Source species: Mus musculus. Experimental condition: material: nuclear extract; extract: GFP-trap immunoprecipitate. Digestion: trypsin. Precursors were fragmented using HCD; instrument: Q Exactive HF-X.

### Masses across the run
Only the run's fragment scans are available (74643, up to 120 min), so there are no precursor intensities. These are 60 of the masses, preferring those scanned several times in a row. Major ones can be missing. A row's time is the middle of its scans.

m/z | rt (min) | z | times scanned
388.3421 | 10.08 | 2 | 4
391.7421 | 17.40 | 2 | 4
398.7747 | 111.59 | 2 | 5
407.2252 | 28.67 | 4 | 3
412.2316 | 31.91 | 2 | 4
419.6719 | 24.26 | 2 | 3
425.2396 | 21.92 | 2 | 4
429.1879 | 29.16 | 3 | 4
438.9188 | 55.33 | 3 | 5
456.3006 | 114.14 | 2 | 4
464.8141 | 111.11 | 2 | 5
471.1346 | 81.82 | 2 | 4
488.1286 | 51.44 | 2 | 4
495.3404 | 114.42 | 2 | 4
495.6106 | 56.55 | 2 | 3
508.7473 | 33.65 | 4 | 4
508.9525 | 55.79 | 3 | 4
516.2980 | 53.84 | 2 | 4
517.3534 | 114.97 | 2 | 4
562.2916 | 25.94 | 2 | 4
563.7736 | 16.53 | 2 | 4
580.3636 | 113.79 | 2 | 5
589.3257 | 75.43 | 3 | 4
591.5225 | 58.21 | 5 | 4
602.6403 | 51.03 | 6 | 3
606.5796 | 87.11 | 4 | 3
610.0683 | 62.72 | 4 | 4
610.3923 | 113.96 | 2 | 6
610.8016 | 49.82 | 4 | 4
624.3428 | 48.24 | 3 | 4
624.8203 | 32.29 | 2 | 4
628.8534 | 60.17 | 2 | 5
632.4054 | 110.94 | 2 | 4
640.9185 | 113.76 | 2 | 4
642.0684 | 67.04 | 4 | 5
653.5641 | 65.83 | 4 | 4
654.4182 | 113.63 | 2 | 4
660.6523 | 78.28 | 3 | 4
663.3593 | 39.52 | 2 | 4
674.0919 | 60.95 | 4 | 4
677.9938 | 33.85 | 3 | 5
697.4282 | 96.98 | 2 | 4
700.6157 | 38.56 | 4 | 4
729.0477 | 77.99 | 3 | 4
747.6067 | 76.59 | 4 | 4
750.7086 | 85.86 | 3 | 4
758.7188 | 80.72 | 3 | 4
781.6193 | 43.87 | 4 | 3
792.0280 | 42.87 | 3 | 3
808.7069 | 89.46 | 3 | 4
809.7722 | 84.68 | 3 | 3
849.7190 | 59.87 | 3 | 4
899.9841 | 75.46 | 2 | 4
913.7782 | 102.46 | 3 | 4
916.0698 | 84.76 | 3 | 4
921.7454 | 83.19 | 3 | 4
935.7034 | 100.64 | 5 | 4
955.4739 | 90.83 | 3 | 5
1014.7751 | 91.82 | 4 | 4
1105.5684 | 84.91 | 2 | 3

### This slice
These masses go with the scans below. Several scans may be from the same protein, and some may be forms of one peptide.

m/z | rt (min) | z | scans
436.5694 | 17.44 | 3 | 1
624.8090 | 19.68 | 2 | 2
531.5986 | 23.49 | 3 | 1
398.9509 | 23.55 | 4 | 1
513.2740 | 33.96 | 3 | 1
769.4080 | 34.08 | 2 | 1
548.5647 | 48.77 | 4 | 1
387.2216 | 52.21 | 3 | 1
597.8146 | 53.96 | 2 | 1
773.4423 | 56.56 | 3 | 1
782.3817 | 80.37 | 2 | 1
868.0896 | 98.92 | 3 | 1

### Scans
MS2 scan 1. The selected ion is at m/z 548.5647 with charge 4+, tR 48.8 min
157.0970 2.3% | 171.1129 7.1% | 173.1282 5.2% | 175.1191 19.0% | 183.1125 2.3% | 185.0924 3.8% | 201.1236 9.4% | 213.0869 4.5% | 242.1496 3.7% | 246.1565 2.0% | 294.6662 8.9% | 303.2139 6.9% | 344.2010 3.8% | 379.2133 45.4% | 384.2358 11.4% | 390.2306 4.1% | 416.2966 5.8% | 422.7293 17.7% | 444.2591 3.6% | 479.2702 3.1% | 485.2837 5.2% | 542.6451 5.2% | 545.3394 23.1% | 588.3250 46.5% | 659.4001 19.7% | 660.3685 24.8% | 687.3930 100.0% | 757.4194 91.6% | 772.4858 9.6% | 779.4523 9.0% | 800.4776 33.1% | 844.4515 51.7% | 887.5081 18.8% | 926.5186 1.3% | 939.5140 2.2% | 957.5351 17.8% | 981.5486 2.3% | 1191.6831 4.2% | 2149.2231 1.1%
Candidate sequences:
1. LGAVGGNGFKVPLTTPHLEKR, probability 0.90
From: Elongator complex protein 1 (Elp1, Q7TT37)
Peaks accounted for: {"b2": 171.11, "y1": 175.12, "b3": 242.15, "y2": 303.21, "y6++": 390.23, "y4": 545.34, "y6": 779.45, "y8": 981.55, "y10": 1191.68}
Likely also present: RVQFGVLSPDELKR, charge 3, m/z 548.65; its peaks: b3 384.24, y3 416.30, b5 588.33, y5 660.37, b6 687.39, y6 757.42, b7 800.48, y7 844.45, b8 887.51, y8 957.54

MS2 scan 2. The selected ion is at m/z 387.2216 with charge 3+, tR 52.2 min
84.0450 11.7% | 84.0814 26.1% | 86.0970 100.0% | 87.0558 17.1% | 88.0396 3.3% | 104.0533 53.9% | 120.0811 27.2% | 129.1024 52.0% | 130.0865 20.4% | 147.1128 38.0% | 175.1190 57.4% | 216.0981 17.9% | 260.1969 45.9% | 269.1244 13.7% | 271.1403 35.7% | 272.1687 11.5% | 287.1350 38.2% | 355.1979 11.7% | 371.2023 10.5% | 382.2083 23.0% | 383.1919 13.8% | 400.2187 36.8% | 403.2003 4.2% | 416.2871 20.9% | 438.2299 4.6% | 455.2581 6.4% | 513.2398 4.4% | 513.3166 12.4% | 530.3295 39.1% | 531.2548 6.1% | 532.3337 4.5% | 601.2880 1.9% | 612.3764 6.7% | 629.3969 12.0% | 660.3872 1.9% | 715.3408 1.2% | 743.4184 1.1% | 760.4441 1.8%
Candidate sequences:
1. QSALMVNGVLK, probability 0.99
From: SWI/SNF-related matrix-associated actin-dependent regulator of chromatin subfamily A member 4 (Smarca4, Q3TKT4)
Peaks accounted for: {"imm Q-NH3": 84.05, "imm K-NH3": 84.08, "imm L/I": 86.10, "imm N": 87.06, "imm M": 104.05, "y1-H2O": 129.10, "y1-NH3": 130.09, "y1": 147.11, "b2": 216.10, "y2": 260.20, "b3-H2O": 269.12, "internal VNG": 271.14, "b3": 287.14, "b4-H2O": 382.21, "b4-NH3": 383.19, "b4": 400.22, "internal SALM": 403.20, "y4": 416.29, "y5": 530.33, "b5": 531.25, "y6-NH3": 612.38, "y6": 629.40, "y7-NH3": 743.42, "y7": 760.44}

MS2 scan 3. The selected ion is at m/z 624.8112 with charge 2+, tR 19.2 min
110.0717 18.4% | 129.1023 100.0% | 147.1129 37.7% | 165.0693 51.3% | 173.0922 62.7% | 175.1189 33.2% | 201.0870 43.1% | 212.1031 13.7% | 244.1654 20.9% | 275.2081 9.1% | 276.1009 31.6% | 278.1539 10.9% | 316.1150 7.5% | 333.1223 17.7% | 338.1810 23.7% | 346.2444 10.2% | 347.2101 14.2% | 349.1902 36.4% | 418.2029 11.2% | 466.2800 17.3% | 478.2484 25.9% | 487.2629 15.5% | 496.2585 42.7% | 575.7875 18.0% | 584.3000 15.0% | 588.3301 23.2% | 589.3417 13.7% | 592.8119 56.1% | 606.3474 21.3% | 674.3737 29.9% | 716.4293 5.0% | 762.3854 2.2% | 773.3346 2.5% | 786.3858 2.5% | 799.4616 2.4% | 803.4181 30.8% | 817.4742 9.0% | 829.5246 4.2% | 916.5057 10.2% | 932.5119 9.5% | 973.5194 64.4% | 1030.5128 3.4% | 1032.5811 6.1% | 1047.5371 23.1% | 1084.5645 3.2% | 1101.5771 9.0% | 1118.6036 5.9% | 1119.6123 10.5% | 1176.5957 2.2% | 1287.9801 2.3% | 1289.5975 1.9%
Candidate sequences:
1. M[Oxidation]QGLEAHKYR, probability 0.99
From: Tricarboxylate transport protein, mitochondrial (Slc25a1, Q8JZU2)
Peaks accounted for: {"imm H": 110.07, "y1": 175.12, "b2-CH4SO": 212.10, "b2": 276.10, "b3": 333.12, "y2": 338.18, "y3": 466.28, "y8++": 487.26, "precursor-CH4SO++": 592.81, "y5": 674.37, "y6-NH3": 786.39, "y6": 803.42, "y7": 916.51, "y8": 973.52, "y9-NH3": 1084.56, "y9": 1101.58}

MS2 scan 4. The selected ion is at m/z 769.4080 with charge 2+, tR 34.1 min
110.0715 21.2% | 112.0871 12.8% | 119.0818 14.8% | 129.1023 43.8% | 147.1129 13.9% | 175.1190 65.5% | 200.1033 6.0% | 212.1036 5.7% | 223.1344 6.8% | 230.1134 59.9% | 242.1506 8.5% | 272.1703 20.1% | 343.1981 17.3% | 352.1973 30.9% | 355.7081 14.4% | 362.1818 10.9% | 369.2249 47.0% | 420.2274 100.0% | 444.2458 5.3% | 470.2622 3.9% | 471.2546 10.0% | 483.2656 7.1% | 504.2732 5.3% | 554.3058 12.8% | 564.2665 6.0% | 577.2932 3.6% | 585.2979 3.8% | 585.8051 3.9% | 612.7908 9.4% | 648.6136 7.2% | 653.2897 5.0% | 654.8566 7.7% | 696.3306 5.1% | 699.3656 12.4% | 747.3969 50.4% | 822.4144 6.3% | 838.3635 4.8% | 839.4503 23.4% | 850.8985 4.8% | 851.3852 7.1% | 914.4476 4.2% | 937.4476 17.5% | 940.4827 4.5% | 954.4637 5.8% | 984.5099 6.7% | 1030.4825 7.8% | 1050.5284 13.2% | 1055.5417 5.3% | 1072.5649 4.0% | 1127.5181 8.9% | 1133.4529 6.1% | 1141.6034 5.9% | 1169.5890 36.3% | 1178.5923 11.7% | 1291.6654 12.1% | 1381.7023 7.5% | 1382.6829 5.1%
Candidate sequences:
1. TQLQLDERANPPR, probability 0.99
From: Tricarboxylate transport protein, mitochondrial (Slc25a1, Q8JZU2)
Peaks accounted for: {"imm R-NH3": 112.09, "y1": 175.12, "b2-H2O": 212.10, "b2": 230.11, "internal QL": 242.15, "y2": 272.17, "b3": 343.20, "y3-NH3": 352.20, "y6++": 355.71, "y3": 369.22, "y7++": 420.23, "internal LQLD": 470.26, "b4": 471.25, "y4": 483.27, "y5": 554.31, "b10++": 585.30, "b10++ 13C": 585.81, "y11++": 654.86, "b6": 699.37, "y7-NH3": 822.41, "y7": 839.45, "y8-NH3": 937.45, "y8": 954.46, "b8": 984.51, "y9-NH3": 1050.53, "b9": 1055.54, "b10": 1169.59, "y10-NH3": 1178.59, "y11-NH3": 1291.67}

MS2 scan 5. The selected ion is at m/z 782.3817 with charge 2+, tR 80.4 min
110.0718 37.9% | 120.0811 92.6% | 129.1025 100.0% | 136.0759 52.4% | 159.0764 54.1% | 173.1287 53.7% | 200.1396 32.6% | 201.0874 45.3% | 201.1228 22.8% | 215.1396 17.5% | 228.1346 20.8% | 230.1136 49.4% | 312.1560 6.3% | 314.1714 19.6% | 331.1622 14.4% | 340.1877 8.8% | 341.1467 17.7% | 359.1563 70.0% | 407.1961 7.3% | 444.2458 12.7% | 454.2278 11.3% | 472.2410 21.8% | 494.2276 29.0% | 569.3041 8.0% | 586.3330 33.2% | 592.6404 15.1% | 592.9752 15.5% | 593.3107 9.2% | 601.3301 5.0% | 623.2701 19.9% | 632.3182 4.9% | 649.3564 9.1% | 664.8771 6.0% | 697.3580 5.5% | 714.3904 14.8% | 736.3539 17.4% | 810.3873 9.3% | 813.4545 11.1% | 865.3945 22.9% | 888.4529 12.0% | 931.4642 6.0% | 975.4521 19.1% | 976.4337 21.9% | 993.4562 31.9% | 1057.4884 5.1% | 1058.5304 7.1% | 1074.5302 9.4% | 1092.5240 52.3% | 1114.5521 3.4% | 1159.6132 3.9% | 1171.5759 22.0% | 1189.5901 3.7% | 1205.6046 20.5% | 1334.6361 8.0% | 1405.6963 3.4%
Candidate sequences:
1. SAAEIVQEIESMEK, probability 0.99
From: E3 ubiquitin-protein ligase RAD18 (Rad18, Q9QXK2)
Peaks accounted for: {"y1-H2O": 129.10, "b2": 159.08, "internal VQ-CO": 200.14, "internal AE": 201.09, "internal VQ": 228.13, "b3": 230.11, "internal AEI": 314.17, "a4": 331.16, "b4-H2O": 341.15, "b4": 359.16, "y3": 407.20, "a5": 444.25, "b5-H2O": 454.23, "b5": 472.24, "y4": 494.23, "y5": 623.27, "y6": 736.35, "y7": 865.39, "y8-H2O": 975.45, "y8-NH3": 976.43, "y8": 993.46, "y9": 1092.52, "y10": 1205.60, "y12": 1405.70}

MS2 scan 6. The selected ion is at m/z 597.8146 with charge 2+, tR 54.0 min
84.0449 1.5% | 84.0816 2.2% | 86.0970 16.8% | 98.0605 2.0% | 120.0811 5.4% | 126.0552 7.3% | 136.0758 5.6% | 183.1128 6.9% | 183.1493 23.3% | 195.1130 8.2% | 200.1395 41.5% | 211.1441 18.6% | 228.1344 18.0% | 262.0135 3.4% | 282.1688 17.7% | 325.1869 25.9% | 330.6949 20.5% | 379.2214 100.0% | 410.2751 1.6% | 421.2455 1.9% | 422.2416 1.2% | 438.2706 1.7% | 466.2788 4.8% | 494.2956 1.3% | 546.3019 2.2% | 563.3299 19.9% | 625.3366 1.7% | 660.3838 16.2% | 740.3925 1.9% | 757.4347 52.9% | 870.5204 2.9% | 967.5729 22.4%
Candidate sequences:
1. LNENVMVFTK, probability 0.90
From: E3 ubiquitin-protein ligase RAD18 (Rad18, Q9QXK2)
Peaks accounted for: {"imm E-H2O": 84.04, "imm K-NH3": 84.08, "imm L/I": 86.10, "imm F": 120.08, "a2": 200.14, "b2": 228.13, "y4": 494.30, "y5": 625.34}
Likely also present: NLPLPPPPPPR, charge 2, m/z 597.85; its peaks: b3 325.19, b4 438.27, y4 466.28, y5 563.33, y6 660.38, y7 757.43, y8 870.52, y9 967.57

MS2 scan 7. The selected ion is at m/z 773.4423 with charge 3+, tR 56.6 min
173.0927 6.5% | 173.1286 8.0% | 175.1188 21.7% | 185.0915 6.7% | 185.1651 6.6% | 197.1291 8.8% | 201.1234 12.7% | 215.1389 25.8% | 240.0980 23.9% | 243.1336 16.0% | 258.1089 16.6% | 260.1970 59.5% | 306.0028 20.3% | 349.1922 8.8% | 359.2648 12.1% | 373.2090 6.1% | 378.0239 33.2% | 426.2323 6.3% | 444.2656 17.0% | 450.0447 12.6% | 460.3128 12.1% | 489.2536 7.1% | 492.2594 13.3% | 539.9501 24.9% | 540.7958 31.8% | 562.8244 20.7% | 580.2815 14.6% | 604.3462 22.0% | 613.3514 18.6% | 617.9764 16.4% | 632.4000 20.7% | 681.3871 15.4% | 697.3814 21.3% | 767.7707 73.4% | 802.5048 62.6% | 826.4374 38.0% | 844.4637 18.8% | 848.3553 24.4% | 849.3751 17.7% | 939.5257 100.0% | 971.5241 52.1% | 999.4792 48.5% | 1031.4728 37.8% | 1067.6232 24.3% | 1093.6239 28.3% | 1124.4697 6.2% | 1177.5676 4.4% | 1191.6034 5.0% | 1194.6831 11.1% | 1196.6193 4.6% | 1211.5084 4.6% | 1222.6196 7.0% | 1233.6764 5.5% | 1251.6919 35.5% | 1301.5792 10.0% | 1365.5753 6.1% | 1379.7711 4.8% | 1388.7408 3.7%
Candidate sequences:
1. EIIREQGLKGTYQGLTATVLK, probability 0.99
From: Tricarboxylate transport protein, mitochondrial (Slc25a1, Q8JZU2)
Peaks accounted for: {"internal TA": 173.09, "internal TV-CO": 173.13, "internal TV": 201.12, "a2": 215.14, "b2": 243.13, "y2": 260.20, "y3": 359.26, "internal TATV": 373.21, "y4": 460.31, "b10++": 562.82, "b11-H2O++": 604.35, "b11++": 613.35, "y6": 632.40, "y13-H2O++": 681.39, "precursor-NH3+++": 767.77, "y8": 802.50, "b7": 826.44, "b8": 939.53, "b18-H2O++": 971.52, "b9": 1067.62, "y10": 1093.62, "y11": 1194.68, "y12-H2O": 1233.68, "y12": 1251.69, "b12": 1388.74}
Likely also present: EQPPRFAQPGSFEYEYAM[Oxidation]R, charge 3, m/z 773.69; its peaks: y1 175.12, b2 258.11, y6 848.36, y8 1124.47, y9 1211.51, y11 1365.58

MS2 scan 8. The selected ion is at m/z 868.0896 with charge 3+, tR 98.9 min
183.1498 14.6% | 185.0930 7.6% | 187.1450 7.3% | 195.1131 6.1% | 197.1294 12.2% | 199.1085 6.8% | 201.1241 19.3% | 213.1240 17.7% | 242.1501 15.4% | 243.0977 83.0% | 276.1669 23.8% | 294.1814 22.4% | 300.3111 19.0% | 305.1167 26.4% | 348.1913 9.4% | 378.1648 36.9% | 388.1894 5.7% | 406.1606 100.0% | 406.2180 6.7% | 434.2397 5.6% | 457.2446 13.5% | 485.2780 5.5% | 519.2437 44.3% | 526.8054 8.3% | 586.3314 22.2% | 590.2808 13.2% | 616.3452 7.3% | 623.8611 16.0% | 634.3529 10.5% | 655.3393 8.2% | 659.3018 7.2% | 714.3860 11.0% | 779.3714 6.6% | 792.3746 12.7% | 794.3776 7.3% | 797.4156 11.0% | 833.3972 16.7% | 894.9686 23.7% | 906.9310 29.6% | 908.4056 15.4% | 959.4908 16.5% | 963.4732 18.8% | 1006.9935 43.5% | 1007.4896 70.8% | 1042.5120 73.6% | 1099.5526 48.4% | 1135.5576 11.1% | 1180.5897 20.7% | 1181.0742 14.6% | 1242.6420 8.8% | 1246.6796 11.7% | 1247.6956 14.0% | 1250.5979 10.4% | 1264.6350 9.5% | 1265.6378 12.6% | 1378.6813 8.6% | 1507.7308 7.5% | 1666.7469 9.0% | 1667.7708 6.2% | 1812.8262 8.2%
Candidate sequences:
1. [Acetyl]-AEYLASIFGTEKDKVNCSFYFK, probability 0.99
From: Splicing factor U2AF 35 kDa subunit (U2af1, Q9D883) (or a close relative)
Peaks accounted for: {"internal SI": 201.12, "b2": 243.10, "y2": 294.18, "internal YLA": 348.19, "a3": 378.16, "b3": 406.16, "y3": 457.24, "b4": 519.24, "b5": 590.28, "b6-H2O": 659.30, "y14++": 833.40, "y15++": 906.93, "y7": 908.41, "y16++": 963.47, "y17++": 1006.99, "y17++ 13C": 1007.49, "y18++": 1042.51, "y9": 1135.56, "y20++": 1180.59, "y10": 1250.60, "y11": 1378.68, "y12": 1507.73}

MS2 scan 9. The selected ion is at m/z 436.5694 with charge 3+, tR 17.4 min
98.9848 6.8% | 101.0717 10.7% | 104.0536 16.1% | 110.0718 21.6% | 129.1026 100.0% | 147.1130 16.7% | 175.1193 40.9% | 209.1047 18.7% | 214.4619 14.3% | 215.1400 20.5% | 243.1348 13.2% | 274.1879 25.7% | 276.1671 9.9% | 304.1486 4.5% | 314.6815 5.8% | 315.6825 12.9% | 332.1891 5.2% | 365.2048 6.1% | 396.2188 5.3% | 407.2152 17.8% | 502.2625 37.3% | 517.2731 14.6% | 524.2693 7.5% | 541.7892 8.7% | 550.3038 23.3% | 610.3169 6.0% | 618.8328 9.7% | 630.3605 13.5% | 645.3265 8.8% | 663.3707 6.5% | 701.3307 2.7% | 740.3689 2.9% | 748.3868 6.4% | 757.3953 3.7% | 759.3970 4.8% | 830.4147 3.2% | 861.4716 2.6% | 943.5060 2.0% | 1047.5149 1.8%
Candidate sequences:
1. AHRIGQQNEVR, probability 0.99
From: SWI/SNF-related matrix-associated actin-dependent regulator of chromatin subfamily A member 4 (Smarca4, Q3TKT4) (or a close relative)
Peaks accounted for: {"imm Q": 101.07, "imm H": 110.07, "y1": 175.12, "b2": 209.10, "y2": 274.19, "b6++": 332.19, "b3": 365.20, "b7++": 396.22, "y4": 517.27, "y9-NH3++": 541.79, "y9++": 550.30, "y10-NH3++": 610.32, "y10++": 618.83, "b6": 663.37, "y7": 830.41, "y8": 943.51}

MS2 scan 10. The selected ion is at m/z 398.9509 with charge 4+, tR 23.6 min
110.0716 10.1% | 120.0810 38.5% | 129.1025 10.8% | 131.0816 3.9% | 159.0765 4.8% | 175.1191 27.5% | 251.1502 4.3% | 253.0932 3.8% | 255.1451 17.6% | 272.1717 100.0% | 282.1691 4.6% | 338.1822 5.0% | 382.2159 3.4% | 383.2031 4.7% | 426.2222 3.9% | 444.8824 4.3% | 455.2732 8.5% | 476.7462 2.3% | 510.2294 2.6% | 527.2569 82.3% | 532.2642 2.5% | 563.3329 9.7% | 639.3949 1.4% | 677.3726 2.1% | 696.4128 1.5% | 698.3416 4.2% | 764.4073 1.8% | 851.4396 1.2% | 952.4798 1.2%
Candidate sequences:
1. FIHDQTSSNPKYR, probability 0.99
From: Tricarboxylate transport protein, mitochondrial (Slc25a1, Q8JZU2)
Peaks accounted for: {"imm H": 110.07, "imm F": 120.08, "y1": 175.12, "y4++": 282.17, "y2": 338.18, "y7++": 426.22, "y11+++": 444.88, "y8++": 476.75, "y9-NH3++": 532.26, "y4": 563.33, "y5": 677.37, "y6": 764.41, "y7": 851.44, "y8": 952.48}

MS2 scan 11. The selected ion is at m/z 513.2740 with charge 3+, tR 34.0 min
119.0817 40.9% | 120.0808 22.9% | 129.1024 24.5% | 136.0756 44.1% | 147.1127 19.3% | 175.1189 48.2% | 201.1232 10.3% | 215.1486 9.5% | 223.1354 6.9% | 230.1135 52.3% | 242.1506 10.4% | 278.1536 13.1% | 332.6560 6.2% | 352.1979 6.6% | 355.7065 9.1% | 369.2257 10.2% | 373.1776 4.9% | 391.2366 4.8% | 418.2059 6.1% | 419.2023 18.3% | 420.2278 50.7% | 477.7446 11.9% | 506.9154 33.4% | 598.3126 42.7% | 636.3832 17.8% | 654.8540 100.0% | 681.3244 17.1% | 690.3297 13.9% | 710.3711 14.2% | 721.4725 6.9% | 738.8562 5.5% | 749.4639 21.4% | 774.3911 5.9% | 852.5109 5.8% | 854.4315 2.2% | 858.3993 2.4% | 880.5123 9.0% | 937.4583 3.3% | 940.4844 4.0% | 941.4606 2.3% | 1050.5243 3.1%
Same neutral mass as scan 4, in a different charge state and at about the same time. Shared peaks include that scan's b2, y1, y3, y6++, y7++ and y11++.
Candidate sequences:
1. TQLQLDERANPPR, probability 0.99
From: Tricarboxylate transport protein, mitochondrial (Slc25a1, Q8JZU2)
Peaks accounted for: {"y1": 175.12, "b2": 230.11, "internal QL": 242.15, "y3-NH3": 352.20, "y6++": 355.71, "y3": 369.23, "y7++": 420.23, "y8++": 477.74, "y10++": 598.31, "y11++": 654.85, "y12-NH3++": 710.37, "y9-NH3": 1050.52}
Likely also present: RVPSPVLMK, charge 2, m/z 513.81; its peaks: y1 147.11, y2 278.15, y3 391.24, b6 636.38, b7 749.46, b8 880.51

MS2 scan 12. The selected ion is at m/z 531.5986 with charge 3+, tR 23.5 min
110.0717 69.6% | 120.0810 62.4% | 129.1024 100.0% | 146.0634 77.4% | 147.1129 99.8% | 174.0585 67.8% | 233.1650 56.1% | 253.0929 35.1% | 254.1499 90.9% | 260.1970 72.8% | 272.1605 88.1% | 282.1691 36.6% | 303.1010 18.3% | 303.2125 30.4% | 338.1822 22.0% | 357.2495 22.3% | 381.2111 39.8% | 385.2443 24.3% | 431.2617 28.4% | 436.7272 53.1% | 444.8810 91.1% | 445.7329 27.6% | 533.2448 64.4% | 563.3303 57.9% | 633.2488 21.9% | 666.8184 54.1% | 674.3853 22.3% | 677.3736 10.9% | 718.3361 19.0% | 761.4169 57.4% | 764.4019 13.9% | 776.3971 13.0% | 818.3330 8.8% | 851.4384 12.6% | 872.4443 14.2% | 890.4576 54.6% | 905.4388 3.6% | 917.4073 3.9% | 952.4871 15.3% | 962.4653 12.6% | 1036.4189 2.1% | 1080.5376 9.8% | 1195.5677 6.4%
The same neutral mass as scan 10, in a different charge state and at about the same time. The peaks in common include scan 10's y2, y4, y4++, y5, y6, y7, y8 and y11+++.
Candidate sequences:
1. FIHDQTSSNPKYR, probability 0.99
From: Tricarboxylate transport protein, mitochondrial (Slc25a1, Q8JZU2)
Peaks accounted for: {"imm H": 110.07, "imm F": 120.08, "a2": 233.17, "y4++": 282.17, "y2": 338.18, "y11+++": 444.88, "y4": 563.33, "y11++": 666.82, "y5": 677.37, "y6": 764.40, "y7": 851.44, "y8": 952.49, "y9": 1080.54, "y10": 1195.57}

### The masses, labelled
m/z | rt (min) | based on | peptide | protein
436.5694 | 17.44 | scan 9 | AHRIGQQNEVR | Smarca4 (or a close relative)
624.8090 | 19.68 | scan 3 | M[Oxidation]QGLEAHKYR | Slc25a1
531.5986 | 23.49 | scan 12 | FIHDQTSSNPKYR | Slc25a1
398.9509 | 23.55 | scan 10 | FIHDQTSSNPKYR | Slc25a1
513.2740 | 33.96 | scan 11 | TQLQLDERANPPR | Slc25a1
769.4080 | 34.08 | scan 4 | TQLQLDERANPPR | Slc25a1
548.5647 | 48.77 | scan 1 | LGAVGGNGFKVPLTTPHLEKR | Elp1
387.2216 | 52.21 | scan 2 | QSALMVNGVLK | Smarca4
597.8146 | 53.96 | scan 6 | LNENVMVFTK | Rad18
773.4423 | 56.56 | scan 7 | EIIREQGLKGTYQGLTATVLK | Slc25a1
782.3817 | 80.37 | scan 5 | SAAEIVQEIESMEK | Rad18
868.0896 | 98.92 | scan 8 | [Acetyl]-AEYLASIFGTEKDKVNCSFYFK | U2af1 (or a close relative)

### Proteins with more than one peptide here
- Scans 2 and 9: 2 peptides of SWI/SNF-related matrix-associated actin-dependent regulator of chromatin subfamily A member 4 (Smarca4, Q3TKT4). These scans cover residues 745-755 and 1190-1200 of its 1613 residues. 1 of the peptides could also come from a close relative.
- Scans 3, 4, 7, 10, 11 and 12: 4 peptides of Tricarboxylate transport protein, mitochondrial (Slc25a1, Q8JZU2). These scans cover residues 51-63, 150-162, 170-190 and 248-257 of its 311 residues.
- Scans 5 and 6: 2 peptides of E3 ubiquitin-protein ligase RAD18 (Rad18, Q9QXK2). These scans cover residues 296-309 and 319-328 of its 509 residues.